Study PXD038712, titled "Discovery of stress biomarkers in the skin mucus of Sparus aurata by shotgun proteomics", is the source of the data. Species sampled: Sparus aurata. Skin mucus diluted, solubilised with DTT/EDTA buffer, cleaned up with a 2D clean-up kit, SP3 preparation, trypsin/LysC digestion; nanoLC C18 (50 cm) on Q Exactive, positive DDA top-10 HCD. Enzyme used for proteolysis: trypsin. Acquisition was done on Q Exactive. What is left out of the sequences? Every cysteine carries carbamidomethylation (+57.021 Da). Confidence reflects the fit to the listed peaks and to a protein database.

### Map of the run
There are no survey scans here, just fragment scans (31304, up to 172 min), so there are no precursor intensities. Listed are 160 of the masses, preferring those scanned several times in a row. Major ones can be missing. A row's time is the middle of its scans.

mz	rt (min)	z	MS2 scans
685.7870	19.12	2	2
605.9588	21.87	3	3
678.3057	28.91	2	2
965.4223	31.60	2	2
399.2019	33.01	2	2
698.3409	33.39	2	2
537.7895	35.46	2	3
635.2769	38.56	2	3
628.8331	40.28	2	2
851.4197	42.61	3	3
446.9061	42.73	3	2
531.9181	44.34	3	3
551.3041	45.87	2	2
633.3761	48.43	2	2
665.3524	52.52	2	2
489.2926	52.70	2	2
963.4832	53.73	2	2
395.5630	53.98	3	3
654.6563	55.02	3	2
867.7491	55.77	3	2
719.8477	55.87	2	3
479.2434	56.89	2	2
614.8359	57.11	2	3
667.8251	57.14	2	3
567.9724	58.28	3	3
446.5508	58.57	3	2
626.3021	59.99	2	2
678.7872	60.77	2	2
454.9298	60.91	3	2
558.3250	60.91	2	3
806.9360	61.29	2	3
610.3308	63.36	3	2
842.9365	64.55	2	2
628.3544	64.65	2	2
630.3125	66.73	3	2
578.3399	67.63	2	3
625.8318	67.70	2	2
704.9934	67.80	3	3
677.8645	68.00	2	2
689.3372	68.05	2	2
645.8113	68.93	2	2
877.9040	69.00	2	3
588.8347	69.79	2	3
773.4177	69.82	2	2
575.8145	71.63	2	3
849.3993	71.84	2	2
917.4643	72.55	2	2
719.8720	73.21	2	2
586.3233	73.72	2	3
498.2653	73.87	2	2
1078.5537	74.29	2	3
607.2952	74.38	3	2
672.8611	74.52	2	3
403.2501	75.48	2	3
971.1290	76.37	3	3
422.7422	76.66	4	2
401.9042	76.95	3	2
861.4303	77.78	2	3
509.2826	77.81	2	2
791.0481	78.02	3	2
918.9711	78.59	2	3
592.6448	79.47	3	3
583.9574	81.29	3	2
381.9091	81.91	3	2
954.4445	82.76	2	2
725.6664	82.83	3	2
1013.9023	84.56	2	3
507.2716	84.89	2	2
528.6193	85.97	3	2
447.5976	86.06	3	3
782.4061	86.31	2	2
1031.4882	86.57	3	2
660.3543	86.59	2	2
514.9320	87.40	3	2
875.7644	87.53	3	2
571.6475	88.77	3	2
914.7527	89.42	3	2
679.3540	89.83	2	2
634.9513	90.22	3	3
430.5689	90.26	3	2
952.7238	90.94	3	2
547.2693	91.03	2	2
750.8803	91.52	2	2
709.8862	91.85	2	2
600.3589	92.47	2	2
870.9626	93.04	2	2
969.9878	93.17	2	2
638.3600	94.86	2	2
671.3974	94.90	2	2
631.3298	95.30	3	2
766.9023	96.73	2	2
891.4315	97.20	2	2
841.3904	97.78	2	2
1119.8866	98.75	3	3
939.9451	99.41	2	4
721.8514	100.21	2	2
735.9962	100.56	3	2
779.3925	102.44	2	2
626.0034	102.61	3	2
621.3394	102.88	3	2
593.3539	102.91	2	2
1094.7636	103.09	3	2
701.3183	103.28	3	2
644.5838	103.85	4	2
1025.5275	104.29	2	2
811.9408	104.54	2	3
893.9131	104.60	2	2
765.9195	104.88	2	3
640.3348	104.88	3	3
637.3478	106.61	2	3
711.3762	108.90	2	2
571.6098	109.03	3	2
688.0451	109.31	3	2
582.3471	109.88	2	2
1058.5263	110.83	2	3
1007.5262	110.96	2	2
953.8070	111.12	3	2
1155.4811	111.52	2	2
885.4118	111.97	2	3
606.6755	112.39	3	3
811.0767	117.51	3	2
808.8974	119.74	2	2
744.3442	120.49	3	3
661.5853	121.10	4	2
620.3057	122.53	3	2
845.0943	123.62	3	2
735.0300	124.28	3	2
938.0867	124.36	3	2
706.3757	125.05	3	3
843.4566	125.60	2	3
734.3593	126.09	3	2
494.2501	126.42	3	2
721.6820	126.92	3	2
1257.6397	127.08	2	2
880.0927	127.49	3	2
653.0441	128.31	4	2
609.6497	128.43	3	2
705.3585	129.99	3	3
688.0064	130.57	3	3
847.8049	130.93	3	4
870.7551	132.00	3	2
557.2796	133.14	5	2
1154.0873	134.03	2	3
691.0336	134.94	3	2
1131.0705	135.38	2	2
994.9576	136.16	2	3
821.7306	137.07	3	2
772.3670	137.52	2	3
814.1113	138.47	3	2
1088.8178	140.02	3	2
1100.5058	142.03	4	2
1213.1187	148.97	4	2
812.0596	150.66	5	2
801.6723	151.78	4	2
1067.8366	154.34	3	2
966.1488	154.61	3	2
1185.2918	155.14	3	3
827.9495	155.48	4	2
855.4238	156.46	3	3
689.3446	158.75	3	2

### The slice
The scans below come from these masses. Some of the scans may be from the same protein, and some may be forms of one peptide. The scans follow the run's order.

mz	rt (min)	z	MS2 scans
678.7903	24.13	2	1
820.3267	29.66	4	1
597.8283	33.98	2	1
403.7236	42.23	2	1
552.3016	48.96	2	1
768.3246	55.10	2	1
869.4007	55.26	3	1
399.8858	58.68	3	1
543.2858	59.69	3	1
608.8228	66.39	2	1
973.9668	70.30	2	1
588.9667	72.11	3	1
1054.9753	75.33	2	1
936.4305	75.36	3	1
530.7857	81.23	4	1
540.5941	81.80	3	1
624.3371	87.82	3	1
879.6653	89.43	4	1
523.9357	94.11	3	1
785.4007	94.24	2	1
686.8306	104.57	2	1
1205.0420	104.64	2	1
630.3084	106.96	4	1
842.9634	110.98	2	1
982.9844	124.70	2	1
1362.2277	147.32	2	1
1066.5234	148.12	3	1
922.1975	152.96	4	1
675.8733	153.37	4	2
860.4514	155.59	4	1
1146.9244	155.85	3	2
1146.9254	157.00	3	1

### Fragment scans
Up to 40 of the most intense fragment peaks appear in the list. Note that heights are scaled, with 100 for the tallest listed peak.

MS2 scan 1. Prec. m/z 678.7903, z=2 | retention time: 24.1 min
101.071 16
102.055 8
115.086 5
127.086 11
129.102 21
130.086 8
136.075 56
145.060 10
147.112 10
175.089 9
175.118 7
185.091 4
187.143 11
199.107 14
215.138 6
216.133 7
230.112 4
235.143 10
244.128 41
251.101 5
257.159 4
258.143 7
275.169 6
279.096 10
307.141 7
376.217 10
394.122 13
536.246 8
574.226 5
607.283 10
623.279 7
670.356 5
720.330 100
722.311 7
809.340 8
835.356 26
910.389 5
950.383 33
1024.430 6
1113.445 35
Peak identities: {"101.071": "immonium Q", "129.102": "y_1-H2O", "130.086": "y_1-NH3", "136.075": "immonium Y", "145.060": "b_2", "147.112": "y_1", "185.091": "internal PS", "216.133": "a_3", "230.112": "internal TQ", "244.128": "b_3", "251.101": "internal YD-CO", "257.159": "y_2-H2O", "258.143": "y_2-NH3", "275.169": "y_2", "279.096": "internal YD", "376.217": "y_3", "394.122": "internal YDD", "536.246": "y_4", "574.226": "internal PSCTQ", "623.279": "y_5", "720.330": "y_6", "835.356": "y_7", "950.383": "y_8", "1113.445": "y_9"}
Peptide: SGVYDDPSCTQK
Match confidence: very strong
Source protein: Cystein proteinase inhibitor protein salarin (CTSS, A0A671VG63)

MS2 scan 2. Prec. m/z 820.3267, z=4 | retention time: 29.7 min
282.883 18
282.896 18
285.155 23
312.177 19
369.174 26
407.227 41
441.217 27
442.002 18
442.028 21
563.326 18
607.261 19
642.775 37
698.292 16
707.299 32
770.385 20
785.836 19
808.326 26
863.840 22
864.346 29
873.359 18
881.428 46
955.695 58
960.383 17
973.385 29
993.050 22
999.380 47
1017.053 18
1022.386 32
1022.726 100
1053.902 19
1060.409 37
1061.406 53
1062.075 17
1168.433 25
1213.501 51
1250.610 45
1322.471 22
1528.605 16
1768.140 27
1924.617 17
Peak identities: {"285.155": "b_3", "407.227": "y_3", "441.217": "y_7^2+", "563.326": "y_4", "607.261": "y_10^2+", "642.775": "y_11^2+", "698.292": "y_12-H2O^2+", "707.299": "y_12^2+", "808.326": "y_14^2+", "863.840": "y_15-NH3^2+", "864.346": "y_15-NH3^2+ iso1", "881.428": "y_7", "955.695": "y_24^3+", "973.385": "y_17^2+", "1022.386": "y_26^3+", "1022.726": "y_26^3+ iso1", "1060.409": "y_27^3+", "1213.501": "y_10", "1528.605": "y_13"}
Peptide: VNAECDRVNDCSDQSDEAGCDCGTRPYK
Match confidence: strong
Source protein: ST14 transmembrane serine protease matriptase (st14, A0A671TUD1)

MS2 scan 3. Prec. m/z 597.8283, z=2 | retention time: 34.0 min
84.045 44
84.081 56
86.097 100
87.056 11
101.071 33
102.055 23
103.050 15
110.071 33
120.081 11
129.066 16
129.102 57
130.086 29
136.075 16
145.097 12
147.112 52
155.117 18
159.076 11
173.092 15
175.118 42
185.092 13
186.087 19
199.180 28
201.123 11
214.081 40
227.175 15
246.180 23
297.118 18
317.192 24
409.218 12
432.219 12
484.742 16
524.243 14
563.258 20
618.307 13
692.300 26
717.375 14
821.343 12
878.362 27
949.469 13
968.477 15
Peak identities: {"84.045": "immonium E-H2O", "84.081": "immonium K-NH3", "86.097": "immonium L/I", "87.056": "immonium N", "102.055": "immonium E", "110.071": "immonium H", "129.102": "y_1-H2O", "130.086": "y_1-NH3", "147.112": "y_1", "199.180": "a_2", "227.175": "b_2", "246.180": "y_2", "484.742": "y_8^2+", "618.307": "y_5", "717.375": "y_6", "949.469": "b_8", "968.477": "y_8"}
Peptide: ILNHVNEEVK
Match confidence: very strong
Source protein: Rho guanine nucleotide exchange factor (GEF) 1 (arhgef1, A0A671WCT3)

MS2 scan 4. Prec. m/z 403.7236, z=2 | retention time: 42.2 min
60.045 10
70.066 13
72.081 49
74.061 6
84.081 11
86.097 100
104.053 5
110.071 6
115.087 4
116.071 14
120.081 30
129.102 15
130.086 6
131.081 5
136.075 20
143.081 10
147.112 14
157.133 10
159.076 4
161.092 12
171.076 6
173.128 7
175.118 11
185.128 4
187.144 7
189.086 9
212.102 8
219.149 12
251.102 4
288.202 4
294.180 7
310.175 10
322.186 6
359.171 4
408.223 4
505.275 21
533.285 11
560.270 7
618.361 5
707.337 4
Peak identities: {"60.045": "a_1", "70.066": "immonium P", "74.061": "immonium T", "84.081": "immonium K-NH3", "86.097": "immonium L/I", "120.081": "immonium F", "129.102": "y_1-H2O", "130.086": "y_1-NH3", "147.112": "y_1", "161.092": "a_2", "171.076": "b_2-H2O", "189.086": "b_2", "212.102": "internal PN", "294.180": "y_2", "359.171": "internal PNF", "408.223": "y_3", "505.275": "y_4", "618.361": "y_5"}
Peptide: STLPNFK
Match confidence: very strong
Source protein: Sorting nexin (SNX6, A0A671YHQ5)

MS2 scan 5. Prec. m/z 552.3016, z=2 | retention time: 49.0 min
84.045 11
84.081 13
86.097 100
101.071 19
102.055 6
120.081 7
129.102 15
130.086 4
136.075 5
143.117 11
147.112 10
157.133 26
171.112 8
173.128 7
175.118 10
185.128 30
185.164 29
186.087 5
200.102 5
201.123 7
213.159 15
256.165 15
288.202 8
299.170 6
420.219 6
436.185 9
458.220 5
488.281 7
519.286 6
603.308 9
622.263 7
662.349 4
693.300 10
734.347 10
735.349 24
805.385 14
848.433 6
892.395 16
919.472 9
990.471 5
Peak identities: {"84.081": "immonium K-NH3", "86.097": "immonium L/I", "129.102": "y_1-H2O", "130.086": "y_1-NH3", "147.112": "y_1", "157.133": "a_2", "185.128": "b_2", "256.165": "b_3", "735.349": "y_7", "848.433": "y_8", "919.472": "y_9"}
Peptide: IAAIGTSDLDK
Match confidence: strong
Source protein: Glutamate--cysteine ligase regulatory subunit (gclm, A0A671VHV3)
Looks chimeric with: LGQAMDAELR [z=2] - b_2 171.112, y_1 175.118, y_2 288.202, b_3 299.170, y_4 488.281, y_5 603.308, y_6 734.347, y_7 805.385

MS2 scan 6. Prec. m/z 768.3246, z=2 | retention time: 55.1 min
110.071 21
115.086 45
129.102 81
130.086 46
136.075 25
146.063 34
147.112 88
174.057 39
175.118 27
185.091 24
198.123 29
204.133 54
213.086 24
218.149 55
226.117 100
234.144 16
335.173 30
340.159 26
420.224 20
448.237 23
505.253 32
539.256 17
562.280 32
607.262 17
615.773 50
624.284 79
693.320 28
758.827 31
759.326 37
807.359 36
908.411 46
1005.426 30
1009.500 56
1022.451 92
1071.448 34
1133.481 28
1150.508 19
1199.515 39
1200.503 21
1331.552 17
Peak identities: {"129.102": "y_1-H2O", "130.086": "y_1-NH3", "146.063": "a_1", "147.112": "y_1", "174.057": "b_1", "185.091": "internal DP-CO", "198.123": "internal PQ-CO", "213.086": "internal DP", "218.149": "y_2", "226.117": "internal PQ", "340.159": "internal PQN", "448.237": "y_4", "562.280": "y_5", "615.773": "y_11-NH3^2+", "624.284": "y_11^2+", "693.320": "y_6", "807.359": "y_7", "908.411": "y_8", "1005.426": "y_9-NH3", "1022.451": "y_9", "1133.481": "y_10-NH3", "1150.508": "y_10"}
Peptide: (ac)-MDPQNTNMNTEAK
Match confidence: very strong
Source protein: Glutamate--cysteine ligase regulatory subunit (gclm, A0A671VHV3)

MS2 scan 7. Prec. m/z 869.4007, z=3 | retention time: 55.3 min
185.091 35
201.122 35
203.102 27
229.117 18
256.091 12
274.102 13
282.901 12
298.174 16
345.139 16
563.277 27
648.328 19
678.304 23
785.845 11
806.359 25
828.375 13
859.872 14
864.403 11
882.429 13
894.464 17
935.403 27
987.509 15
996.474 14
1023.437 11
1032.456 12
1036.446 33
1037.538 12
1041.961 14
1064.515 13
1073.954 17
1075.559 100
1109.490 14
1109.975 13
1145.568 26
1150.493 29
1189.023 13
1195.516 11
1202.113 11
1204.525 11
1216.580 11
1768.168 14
Peak identities: {"201.122": "b_2", "256.091": "internal DSA-H2O", "274.102": "internal DSA", "345.139": "internal NTE", "563.277": "y_5", "678.304": "y_6", "806.359": "y_7", "935.403": "y_8", "1036.446": "y_9", "1150.493": "y_10"}
Peptide: SLFGQSPHSSNSNLNTEQDSATER
Match confidence: strong
Source protein: Si:ch211-152p11.4 (si:ch211-152p11.4, A0A671UKQ5)

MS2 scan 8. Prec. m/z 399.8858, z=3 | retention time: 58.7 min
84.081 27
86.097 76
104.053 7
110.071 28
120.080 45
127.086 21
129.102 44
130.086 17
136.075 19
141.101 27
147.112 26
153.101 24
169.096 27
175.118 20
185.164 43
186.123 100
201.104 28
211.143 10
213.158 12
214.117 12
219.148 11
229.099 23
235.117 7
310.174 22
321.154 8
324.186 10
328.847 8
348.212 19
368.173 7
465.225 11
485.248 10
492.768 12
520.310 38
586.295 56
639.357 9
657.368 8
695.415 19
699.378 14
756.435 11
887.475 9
Peak identities: {"84.081": "immonium K-NH3", "86.097": "immonium L/I", "104.053": "immonium M", "110.071": "immonium H", "129.102": "y_1-H2O", "130.086": "y_1-NH3", "136.075": "immonium Y", "147.112": "y_1", "186.123": "a_2", "201.104": "internal PM-CO", "211.143": "internal PL", "214.117": "b_2", "229.099": "internal PM", "235.117": "internal HP", "310.174": "y_2", "328.847": "y_8^3+", "368.173": "internal MVH", "465.225": "internal PMVH", "492.768": "y_8^2+", "520.310": "y_4", "657.368": "y_5", "756.435": "y_6", "887.475": "y_7"}
Peptide: NVPMVHPLYK
Match confidence: very strong
Source protein: Arachidonate 12-lipoxygenase, 12R-type-like (LOC115592157, A0A671WZH0)

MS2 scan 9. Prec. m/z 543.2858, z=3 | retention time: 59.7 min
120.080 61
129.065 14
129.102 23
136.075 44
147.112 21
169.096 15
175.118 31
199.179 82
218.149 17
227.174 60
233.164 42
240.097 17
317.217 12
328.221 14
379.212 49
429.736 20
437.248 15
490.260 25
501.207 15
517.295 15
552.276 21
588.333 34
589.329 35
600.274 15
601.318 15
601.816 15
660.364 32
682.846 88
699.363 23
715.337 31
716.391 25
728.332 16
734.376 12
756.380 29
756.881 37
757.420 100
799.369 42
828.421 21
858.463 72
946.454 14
Peak identities: {"129.102": "y_1-H2O", "136.075": "immonium Y", "147.112": "y_1", "218.149": "y_2", "317.217": "y_3", "501.207": "b_4", "517.295": "y_5", "588.333": "y_6", "600.274": "b_5", "699.363": "y_7-NH3", "716.391": "y_7", "728.332": "b_6", "799.369": "b_7"}
Peptide: YAHEVQALQAAEVAK
Match confidence: very strong
Source protein: Rho guanine nucleotide exchange factor (GEF) 1 (arhgef1, A0A671WCT3)
Looks chimeric with: LITPAVVSER [z=2] - y_1 175.118, b_2 227.174, b_3 328.221, y_4 490.260, y_5 589.329, y_6 660.364, y_7 757.420, y_8 858.463

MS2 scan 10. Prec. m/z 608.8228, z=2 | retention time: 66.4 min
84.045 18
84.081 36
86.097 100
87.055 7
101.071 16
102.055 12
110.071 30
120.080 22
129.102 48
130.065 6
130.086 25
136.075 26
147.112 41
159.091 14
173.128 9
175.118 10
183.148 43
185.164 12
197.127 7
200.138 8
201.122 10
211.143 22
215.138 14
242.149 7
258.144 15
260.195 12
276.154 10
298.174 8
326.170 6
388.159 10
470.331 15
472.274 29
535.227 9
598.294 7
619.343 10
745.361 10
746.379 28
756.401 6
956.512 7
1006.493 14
Peak identities: {"84.045": "immonium E-H2O", "84.081": "immonium K-NH3", "86.097": "immonium L/I", "102.055": "immonium E", "110.071": "immonium H", "120.080": "immonium F", "129.102": "y_1-H2O", "130.086": "y_1-NH3", "136.075": "immonium Y", "147.112": "y_1", "173.128": "internal LS-CO", "183.148": "a_2", "197.127": "internal PV", "201.122": "internal LS", "211.143": "b_2", "258.144": "y_2-H2O", "276.154": "y_2", "298.174": "b_3", "326.170": "internal PVE", "388.159": "internal SYH", "472.274": "y_4", "535.227": "internal SYHF", "598.294": "b_5", "619.343": "y_5", "745.361": "b_6", "756.401": "y_6", "1006.493": "y_8"}
Peptide: PLSYHFPVEK
Match confidence: very strong
Source protein: Mesencephalic astrocyte-derived neurotrophic factor (MANF, A0A671W811)

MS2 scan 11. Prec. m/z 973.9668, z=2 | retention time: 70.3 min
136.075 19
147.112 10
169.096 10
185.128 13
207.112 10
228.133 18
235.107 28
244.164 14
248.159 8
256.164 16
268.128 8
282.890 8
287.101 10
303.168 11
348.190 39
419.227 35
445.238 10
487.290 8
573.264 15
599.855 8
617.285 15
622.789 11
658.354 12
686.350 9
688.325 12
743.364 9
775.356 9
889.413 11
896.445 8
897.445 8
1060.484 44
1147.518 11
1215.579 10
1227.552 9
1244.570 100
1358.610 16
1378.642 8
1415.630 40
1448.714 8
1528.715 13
Peak identities: {"136.075": "immonium Y", "147.112": "y_1", "185.128": "internal AL", "207.112": "a_2", "235.107": "b_2", "244.164": "y_2", "256.164": "internal ALA", "348.190": "b_3", "419.227": "b_4", "445.238": "y_4", "617.285": "y_6", "622.789": "y_13^2+", "686.350": "b_7-NH3", "688.325": "y_7", "775.356": "y_8", "1060.484": "y_11", "1147.518": "y_12", "1227.552": "y_13-NH3", "1244.570": "y_13", "1358.610": "y_14", "1415.630": "y_15", "1528.715": "y_16"}
Peptide: YALALGNPSPTSSAGDNSPK
Match confidence: strong
Source protein: Mucin-5AC-like (LOC115574765, A0A671YMJ9)

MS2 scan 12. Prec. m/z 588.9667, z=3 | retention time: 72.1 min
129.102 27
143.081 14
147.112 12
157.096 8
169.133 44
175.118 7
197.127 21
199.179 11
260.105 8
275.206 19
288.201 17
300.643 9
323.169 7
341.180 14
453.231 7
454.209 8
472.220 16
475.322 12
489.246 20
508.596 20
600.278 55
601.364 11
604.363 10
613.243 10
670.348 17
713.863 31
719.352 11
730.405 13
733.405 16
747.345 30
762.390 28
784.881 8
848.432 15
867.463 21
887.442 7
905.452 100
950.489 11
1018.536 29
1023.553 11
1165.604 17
Peak identities: {"129.102": "y_1-H2O", "147.112": "y_1", "157.096": "internal VG", "169.133": "a_2", "197.127": "b_2", "260.105": "internal MQ", "275.206": "y_2", "323.169": "b_4-H2O", "341.180": "b_4", "453.231": "y_8^2+", "454.209": "b_5-H2O", "472.220": "b_5", "475.322": "y_4", "600.278": "b_6", "604.363": "y_5", "719.352": "a_7", "733.405": "y_6", "747.345": "b_7", "784.881": "y_14^2+", "848.432": "y_7", "887.442": "y_8-H2O", "905.452": "y_8", "1018.536": "y_9", "1165.604": "y_10"}
Peptide: PVGSMQFLGDEETVKK
Match confidence: very strong
Source protein: Phosphoglycerate mutase (pgam1b, A0A671TEY4)

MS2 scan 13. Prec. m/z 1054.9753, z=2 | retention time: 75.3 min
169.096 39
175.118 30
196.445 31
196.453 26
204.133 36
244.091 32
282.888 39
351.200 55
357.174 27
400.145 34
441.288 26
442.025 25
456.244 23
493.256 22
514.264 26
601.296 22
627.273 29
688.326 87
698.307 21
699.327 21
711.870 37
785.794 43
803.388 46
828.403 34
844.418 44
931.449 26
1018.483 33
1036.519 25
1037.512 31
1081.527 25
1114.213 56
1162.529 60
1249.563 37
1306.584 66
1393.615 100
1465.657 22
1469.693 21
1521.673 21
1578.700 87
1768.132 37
Peak identities: {"204.133": "y_2", "351.200": "y_3", "400.145": "b_5-H2O", "514.264": "y_4", "601.296": "y_5", "627.273": "b_8-H2O", "688.326": "y_6", "698.307": "b_9-H2O", "844.418": "y_8", "931.449": "y_9", "1018.483": "y_10", "1162.529": "y_12", "1249.563": "y_13", "1306.584": "y_14", "1393.615": "y_15", "1521.673": "y_17", "1578.700": "y_18"}
Peptide: SESGGLGGASGSGSSSGVSSYFGK
Match confidence: very strong
Source protein: BMP2 inducible kinase (BMP2K, A0A671XHY5)

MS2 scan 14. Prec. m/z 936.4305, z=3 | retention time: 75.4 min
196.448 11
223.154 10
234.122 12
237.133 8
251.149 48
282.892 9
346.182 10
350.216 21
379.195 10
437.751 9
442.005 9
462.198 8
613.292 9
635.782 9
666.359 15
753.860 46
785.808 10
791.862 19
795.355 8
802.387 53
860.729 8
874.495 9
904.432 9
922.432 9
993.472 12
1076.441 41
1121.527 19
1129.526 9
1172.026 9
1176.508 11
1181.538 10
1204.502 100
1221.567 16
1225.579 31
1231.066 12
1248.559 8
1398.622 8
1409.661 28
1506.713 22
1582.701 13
Peak identities: {"379.195": "internal PPPS", "613.292": "y_11^2+", "666.359": "y_5", "753.860": "y_14^2+", "802.387": "y_15^2+", "1076.441": "b_10", "1176.508": "a_11", "1204.502": "b_11", "1225.579": "y_11", "1409.661": "y_13", "1506.713": "y_14", "1582.701": "b_15"}
Peptide: GSTESVERDDQPPPSPSSSSNPFQFK
Match confidence: weak
Source protein: Si:ch211-152p11.4 (si:ch211-152p11.4, A0A671UKQ5), if the peptide is right

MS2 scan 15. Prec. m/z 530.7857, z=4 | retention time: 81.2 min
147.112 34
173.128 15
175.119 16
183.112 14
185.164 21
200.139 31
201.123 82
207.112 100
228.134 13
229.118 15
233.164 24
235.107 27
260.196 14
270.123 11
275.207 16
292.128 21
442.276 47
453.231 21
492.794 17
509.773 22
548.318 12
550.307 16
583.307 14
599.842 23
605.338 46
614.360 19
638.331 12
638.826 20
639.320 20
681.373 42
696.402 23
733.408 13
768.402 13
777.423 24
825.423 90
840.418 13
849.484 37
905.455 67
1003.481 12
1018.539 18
Against scan 12, the neutral mass is about 355.24 Da heavier. Recurring here: scan 12's y_1, y_2, y_6, y_8, y_8^2+ and y_9. Shifted by that mass: that scan's b_4 to 696.402 (b_7 here).
Peak identities: {"147.112": "y_1", "200.139": "a_2", "228.134": "b_2", "275.207": "y_2", "453.231": "y_8^2+", "509.773": "y_9^2+", "583.307": "y_10^2+", "638.331": "y_11-H2O^2+", "638.826": "y_11-NH3^2+", "696.402": "b_7", "733.408": "y_6", "905.455": "y_8", "1018.539": "y_9"}
Peptide: NLKPVGSMQFLGDEETVKK
Match confidence: strong
Source protein: Phosphoglycerate mutase (pgam1b, A0A671TEY4)

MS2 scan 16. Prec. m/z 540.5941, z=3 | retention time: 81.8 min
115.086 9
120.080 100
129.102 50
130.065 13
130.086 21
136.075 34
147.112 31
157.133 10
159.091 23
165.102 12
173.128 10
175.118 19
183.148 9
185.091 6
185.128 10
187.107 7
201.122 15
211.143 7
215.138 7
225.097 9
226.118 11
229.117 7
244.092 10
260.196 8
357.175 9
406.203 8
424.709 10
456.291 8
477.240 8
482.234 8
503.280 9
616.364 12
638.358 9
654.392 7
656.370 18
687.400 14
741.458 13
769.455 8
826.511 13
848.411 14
Peak identities: {"120.080": "immonium F", "129.102": "y_1-H2O", "130.086": "y_1-NH3", "147.112": "y_1", "159.091": "immonium W", "260.196": "y_2", "357.175": "internal LDQ", "503.280": "y_4", "616.364": "y_5", "687.400": "y_6"}
Peptide: FCSHQSWALDQIK
Match confidence: strong
Source protein: Rho guanine nucleotide exchange factor (GEF) 1 (arhgef1, A0A671WCT3)

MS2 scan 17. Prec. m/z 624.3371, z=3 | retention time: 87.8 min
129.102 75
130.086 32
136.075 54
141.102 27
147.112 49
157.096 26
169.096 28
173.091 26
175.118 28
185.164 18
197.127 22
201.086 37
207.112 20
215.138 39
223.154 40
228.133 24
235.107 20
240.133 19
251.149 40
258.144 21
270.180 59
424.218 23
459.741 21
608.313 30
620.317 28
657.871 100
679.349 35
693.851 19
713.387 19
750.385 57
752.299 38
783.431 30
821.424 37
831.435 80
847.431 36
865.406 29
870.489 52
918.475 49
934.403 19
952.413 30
Peak identities: {"129.102": "y_1-H2O", "130.086": "y_1-NH3", "147.112": "y_1", "173.091": "a_2", "201.086": "b_2", "258.144": "y_2-H2O", "270.180": "internal GLV", "657.871": "y_12^2+", "713.387": "y_13-H2O^2+", "847.431": "b_8-NH3", "870.489": "y_8"}
Peptide: EAVQEPPIHPGLVDLEK
Match confidence: strong
Source protein: Mucin-5AC-like (LOC115574765, A0A671YMJ9)

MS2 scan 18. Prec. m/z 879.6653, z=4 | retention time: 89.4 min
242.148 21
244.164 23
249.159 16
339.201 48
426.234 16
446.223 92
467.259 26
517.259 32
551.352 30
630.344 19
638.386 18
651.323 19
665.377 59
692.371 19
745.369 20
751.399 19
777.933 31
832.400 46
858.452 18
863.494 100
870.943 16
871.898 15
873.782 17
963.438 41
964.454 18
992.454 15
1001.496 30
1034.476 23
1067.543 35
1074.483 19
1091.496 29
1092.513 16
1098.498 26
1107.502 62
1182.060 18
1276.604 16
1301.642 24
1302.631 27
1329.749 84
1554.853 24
Peak identities: no assignments
Peptide: none found

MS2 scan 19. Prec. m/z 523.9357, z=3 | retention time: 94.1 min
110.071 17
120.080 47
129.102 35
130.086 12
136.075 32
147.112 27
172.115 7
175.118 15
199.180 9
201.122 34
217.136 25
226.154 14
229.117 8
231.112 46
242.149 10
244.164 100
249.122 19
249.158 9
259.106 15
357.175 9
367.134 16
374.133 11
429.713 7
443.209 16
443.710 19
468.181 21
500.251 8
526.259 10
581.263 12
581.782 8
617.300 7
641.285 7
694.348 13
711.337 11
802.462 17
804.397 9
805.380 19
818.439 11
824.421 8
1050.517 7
Peak identities: {"110.071": "immonium H", "120.080": "immonium F", "129.102": "y_1-H2O", "130.086": "y_1-NH3", "147.112": "y_1", "226.154": "y_2-H2O", "244.164": "y_2", "249.122": "a_2", "259.106": "b_2-H2O", "357.175": "internal DIQ", "367.134": "internal HND", "374.133": "b_3-H2O", "468.181": "internal THND", "711.337": "y_6", "824.421": "y_7"}
Peptide: EFDIQLLTHNDPK
Match confidence: strong
Source protein: Glutamate--cysteine ligase regulatory subunit (gclm, A0A671VHV3)

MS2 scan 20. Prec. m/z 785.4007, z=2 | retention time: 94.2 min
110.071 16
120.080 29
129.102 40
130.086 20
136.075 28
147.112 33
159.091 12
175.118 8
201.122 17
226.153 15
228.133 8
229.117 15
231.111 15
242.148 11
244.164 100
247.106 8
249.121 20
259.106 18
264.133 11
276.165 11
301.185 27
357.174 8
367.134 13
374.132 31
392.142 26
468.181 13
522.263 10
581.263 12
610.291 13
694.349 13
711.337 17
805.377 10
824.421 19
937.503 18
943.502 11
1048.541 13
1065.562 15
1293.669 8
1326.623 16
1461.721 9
The same neutral mass as scan 19, at another charge and at about the same time. Shared peaks include scan 19's y_1, y_2, y_6 and y_7.
Peak identities: {"110.071": "immonium H", "120.080": "immonium F", "129.102": "y_1-H2O", "130.086": "y_1-NH3", "147.112": "y_1", "201.122": "internal DI-CO", "226.153": "y_2-H2O", "229.117": "internal DI", "242.148": "internal IQ", "244.164": "y_2", "249.121": "a_2", "259.106": "b_2-H2O", "357.174": "internal DIQ", "367.134": "internal HND", "374.132": "b_3-H2O", "392.142": "b_3", "468.181": "internal THND", "610.291": "y_5", "711.337": "y_6", "824.421": "y_7", "937.503": "y_8", "1048.541": "y_9-NH3", "1065.562": "y_9", "1293.669": "y_11", "1326.623": "b_11"}
Peptide: EFDIQLLTHNDPK
Match confidence: very strong
Source protein: Glutamate--cysteine ligase regulatory subunit (gclm, A0A671VHV3)

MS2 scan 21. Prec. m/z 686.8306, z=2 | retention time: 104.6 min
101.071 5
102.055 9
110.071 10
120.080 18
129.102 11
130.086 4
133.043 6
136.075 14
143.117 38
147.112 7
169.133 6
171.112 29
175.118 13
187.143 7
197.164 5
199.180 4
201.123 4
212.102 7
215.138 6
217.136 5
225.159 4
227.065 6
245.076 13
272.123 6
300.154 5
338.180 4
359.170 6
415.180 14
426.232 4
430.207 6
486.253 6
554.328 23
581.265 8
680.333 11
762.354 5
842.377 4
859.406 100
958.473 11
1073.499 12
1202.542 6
Peak identities: {"102.055": "immonium E", "120.080": "immonium F", "136.075": "immonium Y", "143.117": "a_2", "171.112": "b_2", "175.118": "y_1", "212.102": "internal PN", "227.065": "internal ED-H2O", "245.076": "internal ED", "300.154": "b_3", "338.180": "y_2", "359.170": "internal PNF", "415.180": "b_4", "430.207": "y_6^2+", "762.354": "y_5", "842.377": "y_6-NH3", "859.406": "y_6", "958.473": "y_7", "1073.499": "y_8", "1202.542": "y_9"}
Peptide: GLEDVPNFYYR
Match confidence: very strong
Source protein: Arachidonate 12-lipoxygenase, 12R-type-like (LOC115592157, A0A671WZH0)

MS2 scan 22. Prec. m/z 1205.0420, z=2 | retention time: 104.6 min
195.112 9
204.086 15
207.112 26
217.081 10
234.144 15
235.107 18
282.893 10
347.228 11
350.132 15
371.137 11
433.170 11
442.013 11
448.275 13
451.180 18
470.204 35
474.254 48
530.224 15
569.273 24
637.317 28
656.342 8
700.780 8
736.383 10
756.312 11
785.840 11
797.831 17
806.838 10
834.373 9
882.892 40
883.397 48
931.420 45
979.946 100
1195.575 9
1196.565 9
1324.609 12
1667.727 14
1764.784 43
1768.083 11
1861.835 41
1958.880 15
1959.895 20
Peak identities: {"195.112": "internal PP", "207.112": "a_2", "217.081": "internal DT", "234.144": "y_2", "235.107": "b_2", "347.228": "y_3", "350.132": "b_3", "433.170": "b_4-H2O", "448.275": "y_4", "451.180": "b_4", "530.224": "b_5-H2O", "785.840": "y_13^2+", "834.373": "y_14^2+", "882.892": "y_15^2+", "883.397": "y_15^2+ iso1", "931.420": "y_16^2+", "979.946": "y_17^2+", "1195.575": "y_10", "1324.609": "y_11", "1667.727": "y_14", "1764.784": "y_15", "1861.835": "y_16", "1958.880": "y_17", "1959.895": "y_17 iso1"}
Peptide: SFDTPPPPMDEGHDFYQTISK
Match confidence: very strong
Source protein: Phosphoglycerate mutase (pgam1b, A0A671TEY4)

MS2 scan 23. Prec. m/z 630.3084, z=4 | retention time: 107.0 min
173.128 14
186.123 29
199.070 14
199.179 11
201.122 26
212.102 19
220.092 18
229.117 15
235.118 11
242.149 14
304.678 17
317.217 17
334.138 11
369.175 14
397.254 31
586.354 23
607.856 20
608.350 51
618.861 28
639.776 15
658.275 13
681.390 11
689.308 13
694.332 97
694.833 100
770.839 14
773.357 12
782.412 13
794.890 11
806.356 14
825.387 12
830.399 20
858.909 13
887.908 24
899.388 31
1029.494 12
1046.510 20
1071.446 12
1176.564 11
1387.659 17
Peak identities: {"304.678": "y_5^2+", "608.350": "y_5", "639.776": "b_9^2+", "658.275": "b_5", "689.308": "b_10^2+", "770.839": "b_11^2+", "806.356": "b_12^2+", "899.388": "b_14^2+"}
Peptide: QREEDYRWDVYAEGIPHNIK
Match confidence: strong
Source protein: Arachidonate 12-lipoxygenase, 12R-type-like (LOC115592157, A0A671WZH0)

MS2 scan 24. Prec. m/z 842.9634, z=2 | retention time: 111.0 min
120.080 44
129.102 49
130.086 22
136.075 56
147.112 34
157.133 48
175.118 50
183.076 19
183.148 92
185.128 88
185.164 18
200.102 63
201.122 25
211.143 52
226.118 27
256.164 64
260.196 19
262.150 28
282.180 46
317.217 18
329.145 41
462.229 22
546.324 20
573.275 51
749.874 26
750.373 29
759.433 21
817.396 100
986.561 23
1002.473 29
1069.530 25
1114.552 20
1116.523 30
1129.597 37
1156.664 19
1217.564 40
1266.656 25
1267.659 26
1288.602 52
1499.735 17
Peak identities: {"129.102": "y_1-H2O", "130.086": "y_1-NH3", "147.112": "y_1", "183.076": "b_2-NH3", "200.102": "b_2", "317.217": "y_3", "329.145": "b_3", "546.324": "y_6", "759.433": "y_8", "986.561": "y_10", "1156.664": "y_12"}
Peptide: AQELSGLNINVTGALGK
Match confidence: very strong
Source protein: Tetratricopeptide repeat protein 27 (TTC27, A0A671V743)
Looks chimeric with: SVPIATNGQPFPWDR [z=2] - y_1 175.118, y_4 573.275, y_6 817.396, y_8 1002.473, y_9 1116.523, y_10 1217.564, y_11 1288.602

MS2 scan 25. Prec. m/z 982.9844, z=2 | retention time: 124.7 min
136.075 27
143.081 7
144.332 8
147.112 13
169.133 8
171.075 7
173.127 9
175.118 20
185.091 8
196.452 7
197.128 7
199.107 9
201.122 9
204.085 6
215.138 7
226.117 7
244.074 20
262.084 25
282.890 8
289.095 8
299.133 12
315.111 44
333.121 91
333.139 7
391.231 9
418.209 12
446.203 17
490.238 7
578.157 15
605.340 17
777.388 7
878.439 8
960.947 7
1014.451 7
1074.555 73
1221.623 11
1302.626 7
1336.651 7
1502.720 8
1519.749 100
Peak identities: {"169.133": "internal PV-CO", "173.127": "internal VT-CO", "175.118": "y_1", "185.091": "internal PS", "197.128": "internal PV", "201.122": "internal VT", "244.074": "b_2-H2O", "262.084": "b_2", "299.133": "internal PSN", "315.111": "b_3-H2O", "333.121": "b_3", "418.209": "a_4", "446.203": "b_4", "605.340": "y_5", "777.388": "y_7", "878.439": "y_8", "1074.555": "y_10", "1221.623": "y_11", "1502.720": "y_14-NH3", "1519.749": "y_14"}
Peptide: CTALPSNFPVTGDMVSLR
Match confidence: very strong
Source protein: Arachidonate 12-lipoxygenase, 12R-type-like (LOC115592157, A0A671WZH0)

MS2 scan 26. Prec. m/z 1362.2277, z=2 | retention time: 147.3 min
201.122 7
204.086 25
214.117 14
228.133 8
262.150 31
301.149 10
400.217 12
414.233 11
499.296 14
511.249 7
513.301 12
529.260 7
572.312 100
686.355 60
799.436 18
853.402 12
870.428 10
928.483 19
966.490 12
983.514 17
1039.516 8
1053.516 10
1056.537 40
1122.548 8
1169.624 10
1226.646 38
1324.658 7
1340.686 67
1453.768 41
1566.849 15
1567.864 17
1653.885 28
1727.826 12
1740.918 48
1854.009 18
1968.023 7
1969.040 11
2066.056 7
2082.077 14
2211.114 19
Peak identities: {"201.122": "b_2", "214.117": "internal VN", "228.133": "internal NL", "262.150": "y_2", "301.149": "internal SVN", "400.217": "internal SVNV", "414.233": "b_4", "513.301": "b_5", "572.312": "y_5", "686.355": "y_6", "799.436": "y_7", "853.402": "b_8-NH3", "870.428": "b_8", "928.483": "y_8", "966.490": "b_9-NH3", "983.514": "b_9", "1039.516": "y_9-NH3", "1053.516": "b_10-NH3", "1056.537": "y_9", "1169.624": "y_10", "1226.646": "y_11", "1340.686": "y_12", "1453.768": "y_13", "1566.849": "y_14", "1567.864": "y_14 iso1", "1653.885": "y_15", "1740.918": "y_16", "1854.009": "y_17", "2082.077": "y_19", "2211.114": "y_20"}
Peptide: ISVNVENNLSSLINGIQELNPNVSR
Match confidence: strong
Source protein: Uncharacterized protein (A0A671W178)

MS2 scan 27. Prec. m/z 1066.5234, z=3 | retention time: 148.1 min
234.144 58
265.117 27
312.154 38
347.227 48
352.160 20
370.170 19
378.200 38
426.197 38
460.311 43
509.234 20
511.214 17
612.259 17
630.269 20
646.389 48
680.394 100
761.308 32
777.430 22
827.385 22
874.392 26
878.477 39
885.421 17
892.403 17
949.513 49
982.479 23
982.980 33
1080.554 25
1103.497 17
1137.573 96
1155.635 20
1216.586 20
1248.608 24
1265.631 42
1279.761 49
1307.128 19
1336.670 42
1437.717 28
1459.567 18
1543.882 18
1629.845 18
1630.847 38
Peak identities: {"234.144": "y_2", "312.154": "internal PDV", "347.227": "y_3", "426.197": "internal PDVN", "460.311": "y_4", "630.269": "b_7-H2O", "646.389": "y_5", "761.308": "b_8-H2O", "777.430": "y_6", "874.392": "b_9-H2O", "878.477": "y_7", "892.403": "b_9", "949.513": "y_8", "982.479": "y_18^2+", "982.980": "y_18^2+ iso1", "1080.554": "y_9", "1103.497": "b_11-H2O", "1137.573": "y_10", "1216.586": "b_12-H2O", "1248.608": "y_11-NH3", "1265.631": "y_11", "1336.670": "y_12", "1437.717": "y_13"}
Peptide: GTTSEATMLQTLPDVNTTAQGMATMWLLSK
Match confidence: strong
Source protein: Arachidonate 12-lipoxygenase, 12R-type-like (LOC115592157, A0A671WZH0)

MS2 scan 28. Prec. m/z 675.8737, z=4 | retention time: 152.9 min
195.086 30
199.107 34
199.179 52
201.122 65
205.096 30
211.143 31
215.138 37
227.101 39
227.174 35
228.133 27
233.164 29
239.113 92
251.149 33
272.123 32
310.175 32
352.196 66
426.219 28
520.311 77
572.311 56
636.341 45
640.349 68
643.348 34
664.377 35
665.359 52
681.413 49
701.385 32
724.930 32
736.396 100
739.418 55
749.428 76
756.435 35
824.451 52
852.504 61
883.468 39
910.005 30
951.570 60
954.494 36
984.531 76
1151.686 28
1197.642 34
Against scan 8, the neutral mass is about 1502.83 Da heavier. Shared peaks include scan 8's y_2, y_4 and y_6.
Peak identities: {"199.179": "internal LL-CO", "201.122": "internal SL", "211.143": "internal PL", "227.174": "internal LL", "239.113": "b_2", "251.149": "internal HL", "272.123": "internal AEA", "310.175": "y_2", "352.196": "b_3", "520.311": "y_4", "665.359": "b_6", "736.396": "b_7", "739.418": "y_6-NH3", "756.435": "y_6", "824.451": "y_14^2+", "883.468": "b_8", "954.494": "b_9", "984.531": "y_8", "1197.642": "y_10"}
Peptide: THLLAEAFAVSLLHNVPMVHPLYK
Match confidence: very strong
Source protein: Arachidonate 12-lipoxygenase, 12R-type-like (LOC115592157, A0A671WZH0)

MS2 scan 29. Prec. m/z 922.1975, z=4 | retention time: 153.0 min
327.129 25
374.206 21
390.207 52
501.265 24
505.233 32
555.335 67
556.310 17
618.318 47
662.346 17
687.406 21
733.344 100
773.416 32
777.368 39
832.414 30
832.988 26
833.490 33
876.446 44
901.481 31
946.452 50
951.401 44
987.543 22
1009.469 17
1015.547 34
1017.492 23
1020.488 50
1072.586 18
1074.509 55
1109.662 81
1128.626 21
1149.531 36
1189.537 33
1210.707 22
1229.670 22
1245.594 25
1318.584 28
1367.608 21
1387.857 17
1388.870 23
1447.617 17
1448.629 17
Peak identities: {"327.129": "internal DPN", "374.206": "internal LPY", "390.207": "y_3", "505.233": "y_4", "618.318": "y_5", "687.406": "b_6", "733.344": "y_6", "832.414": "y_7", "946.452": "y_8", "951.401": "y_17^2+", "987.543": "b_9", "1017.492": "y_9", "1074.509": "y_10", "1189.537": "y_11", "1229.670": "b_11", "1318.584": "y_12", "1447.617": "y_13", "1448.629": "y_13 iso1"}
Peptide: TLPYLVSNVIELLDVDPNDQEEDGANVDLDSQR
Match confidence: strong
Source protein: Proteasome 26S subunit, ATPase 3 (PSMC3, A0A671U207)

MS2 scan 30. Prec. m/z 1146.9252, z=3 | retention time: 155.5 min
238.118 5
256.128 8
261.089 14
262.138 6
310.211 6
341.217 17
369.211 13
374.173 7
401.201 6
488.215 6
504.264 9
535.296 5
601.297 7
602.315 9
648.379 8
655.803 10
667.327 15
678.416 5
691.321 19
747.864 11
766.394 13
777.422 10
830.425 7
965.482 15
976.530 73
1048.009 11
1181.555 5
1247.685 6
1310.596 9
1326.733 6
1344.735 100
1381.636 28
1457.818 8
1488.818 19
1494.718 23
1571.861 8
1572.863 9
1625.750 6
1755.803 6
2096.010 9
Peak identities: {"238.118": "internal PTG-H2O", "256.128": "internal PTG", "261.089": "internal ME", "262.138": "y_2", "310.211": "internal PIV", "341.217": "internal LNL", "369.211": "internal LPTG", "374.173": "internal IME", "488.215": "internal MELN", "504.264": "y_4", "602.315": "internal PIVYE", "667.327": "y_5", "766.394": "y_6", "777.422": "y_14-H2O^2+", "976.530": "y_8", "1247.685": "y_11", "1326.733": "y_12-H2O", "1344.735": "y_12", "1457.818": "y_13", "1571.861": "y_14", "1572.863": "y_14 iso1"}
Peptide: GIVKHLEGMSEEAIMELNLPTGIPIVYELDK
Match confidence: strong
Source protein: Phosphoglycerate mutase (pgam1b, A0A671TEY4)

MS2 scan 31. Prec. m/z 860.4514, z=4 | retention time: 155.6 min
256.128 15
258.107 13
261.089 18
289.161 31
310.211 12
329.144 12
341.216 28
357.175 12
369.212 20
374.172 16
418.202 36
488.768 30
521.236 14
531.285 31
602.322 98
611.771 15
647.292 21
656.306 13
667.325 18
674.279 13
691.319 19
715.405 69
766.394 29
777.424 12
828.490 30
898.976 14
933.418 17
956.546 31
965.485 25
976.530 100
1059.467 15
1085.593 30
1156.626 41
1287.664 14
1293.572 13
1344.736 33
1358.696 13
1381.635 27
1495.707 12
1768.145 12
Same neutral mass as scan 30, at another charge and at about the same time. Shared peaks include that scan's y_5, y_6, y_8 and y_12.
Peak identities: {"256.128": "internal PTG", "310.211": "internal PIV", "341.216": "internal LNL", "357.175": "internal ELN", "369.212": "internal LPTG", "374.172": "internal IME", "488.768": "y_8^2+", "667.325": "y_5", "766.394": "y_6", "777.424": "y_14-H2O^2+", "898.976": "y_16-NH3^2+", "976.530": "y_8", "1344.736": "y_12"}
Peptide: GIVKHLEGMSEEAIMELNLPTGIPIVYELDK
Match confidence: weak
Source protein: Phosphoglycerate mutase (pgam1b, A0A671TEY4), if the peptide is right

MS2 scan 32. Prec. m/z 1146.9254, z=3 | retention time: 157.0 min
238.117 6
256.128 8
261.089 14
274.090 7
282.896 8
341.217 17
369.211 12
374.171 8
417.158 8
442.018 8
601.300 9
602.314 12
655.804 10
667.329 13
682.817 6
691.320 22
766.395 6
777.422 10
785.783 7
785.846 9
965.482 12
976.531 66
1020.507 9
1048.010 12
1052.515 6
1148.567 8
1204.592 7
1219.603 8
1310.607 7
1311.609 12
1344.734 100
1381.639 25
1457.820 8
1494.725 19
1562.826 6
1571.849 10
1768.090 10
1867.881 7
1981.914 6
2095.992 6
The same precursor as scan 30, but 2 min later. The peaks in common include scan 30's y_5, y_6, y_8, y_12, y_13 and y_14.
Peak identities: {"238.117": "internal PTG-H2O", "256.128": "internal PTG", "261.089": "internal ME", "341.217": "internal LNL", "369.211": "internal LPTG", "374.171": "internal IME", "417.158": "internal SEEA", "602.314": "internal PIVYE", "667.329": "y_5", "766.395": "y_6", "777.422": "y_14-H2O^2+", "976.531": "y_8", "1344.734": "y_12", "1457.820": "y_13", "1571.849": "y_14"}
Peptide: GIVKHLEGMSEEAIMELNLPTGIPIVYELDK
Match confidence: weak
Source protein: Phosphoglycerate mutase (pgam1b, A0A671TEY4), if the peptide is right

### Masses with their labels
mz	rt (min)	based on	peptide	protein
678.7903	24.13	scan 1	SGVYDDPSCTQK	CTSS
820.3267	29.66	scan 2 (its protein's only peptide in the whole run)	VNAECDRVNDCSDQSDEAGCDCGTRPYK	st14 (rests on one peptide)
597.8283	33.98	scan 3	ILNHVNEEVK	arhgef1
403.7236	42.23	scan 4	STLPNFK	SNX6
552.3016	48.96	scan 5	IAAIGTSDLDK	gclm
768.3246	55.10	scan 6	(ac)-MDPQNTNMNTEAK	gclm
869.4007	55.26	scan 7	SLFGQSPHSSNSNLNTEQDSATER	si:ch211-152p11.4
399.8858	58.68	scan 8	NVPMVHPLYK	Arachidonate 12-lipoxygenase, 12R-type-like (A0A671WZH0)
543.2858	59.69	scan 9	YAHEVQALQAAEVAK	arhgef1
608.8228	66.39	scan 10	PLSYHFPVEK	MANF
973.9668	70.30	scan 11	YALALGNPSPTSSAGDNSPK	Mucin-5AC-like (A0A671YMJ9)
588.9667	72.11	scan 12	PVGSMQFLGDEETVKK	pgam1b
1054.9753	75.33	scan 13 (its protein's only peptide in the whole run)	SESGGLGGASGSGSSSGVSSYFGK	BMP2K (rests on one peptide)
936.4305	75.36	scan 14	GSTESVERDDQPPPSPSSSSNPFQFK (uncertain)	si:ch211-152p11.4, if the peptide is right
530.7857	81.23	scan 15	NLKPVGSMQFLGDEETVKK	pgam1b
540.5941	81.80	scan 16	FCSHQSWALDQIK	arhgef1
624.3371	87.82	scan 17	EAVQEPPIHPGLVDLEK	Mucin-5AC-like (A0A671YMJ9)
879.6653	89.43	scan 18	not assigned	-
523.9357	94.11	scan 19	EFDIQLLTHNDPK	gclm
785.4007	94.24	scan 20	EFDIQLLTHNDPK	gclm
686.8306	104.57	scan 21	GLEDVPNFYYR	Arachidonate 12-lipoxygenase, 12R-type-like (A0A671WZH0)
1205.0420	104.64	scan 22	SFDTPPPPMDEGHDFYQTISK	pgam1b
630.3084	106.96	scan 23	QREEDYRWDVYAEGIPHNIK	Arachidonate 12-lipoxygenase, 12R-type-like (A0A671WZH0)
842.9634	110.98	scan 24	AQELSGLNINVTGALGK	TTC27
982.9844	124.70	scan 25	CTALPSNFPVTGDMVSLR	Arachidonate 12-lipoxygenase, 12R-type-like (A0A671WZH0)
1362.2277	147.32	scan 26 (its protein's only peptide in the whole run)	ISVNVENNLSSLINGIQELNPNVSR	Uncharacterized protein (A0A671W178) (rests on one peptide)
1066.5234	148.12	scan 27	GTTSEATMLQTLPDVNTTAQGMATMWLLSK	Arachidonate 12-lipoxygenase, 12R-type-like (A0A671WZH0)
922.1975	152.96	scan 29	TLPYLVSNVIELLDVDPNDQEEDGANVDLDSQR	PSMC3
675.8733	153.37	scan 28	THLLAEAFAVSLLHNVPMVHPLYK	Arachidonate 12-lipoxygenase, 12R-type-like (A0A671WZH0)
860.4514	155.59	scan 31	GIVKHLEGMSEEAIMELNLPTGIPIVYELDK (uncertain)	pgam1b, if the peptide is right
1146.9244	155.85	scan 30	GIVKHLEGMSEEAIMELNLPTGIPIVYELDK	pgam1b
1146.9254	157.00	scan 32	GIVKHLEGMSEEAIMELNLPTGIPIVYELDK (uncertain)	pgam1b, if the peptide is right

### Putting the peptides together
- Scans 3, 9 and 16: 3 peptides of Rho guanine nucleotide exchange factor (GEF) 1 (arhgef1, A0A671WCT3). These scans cover residues 185-199, 664-676 and 747-756 of its 1127 residues.
- Scans 5, 6, 19 and 20: 3 peptides of Glutamate--cysteine ligase regulatory subunit (gclm, A0A671VHV3). These scans cover residues 1-13, 161-171 and 208-220 of its 276 residues.
- Scans 8, 21, 23, 25, 27 and 28: 6 peptides of Arachidonate 12-lipoxygenase, 12R-type-like (LOC115592157, A0A671WZH0). These scans cover residues 141-160, 251-268, 371-394, 458-468 and 577-606 of its 670 residues.
- Scans 11 and 17: 2 peptides of Mucin-5AC-like (LOC115574765, A0A671YMJ9). These scans cover residues 325-344 and 373-389 of its 1507 residues.
- Scans 12, 15, 22 and 30: 4 peptides of Phosphoglycerate mutase (pgam1b, A0A671TEY4). These scans cover residues 118-138 and 192-241 of its 254 residues. Scans 31 and 32 may belong here too.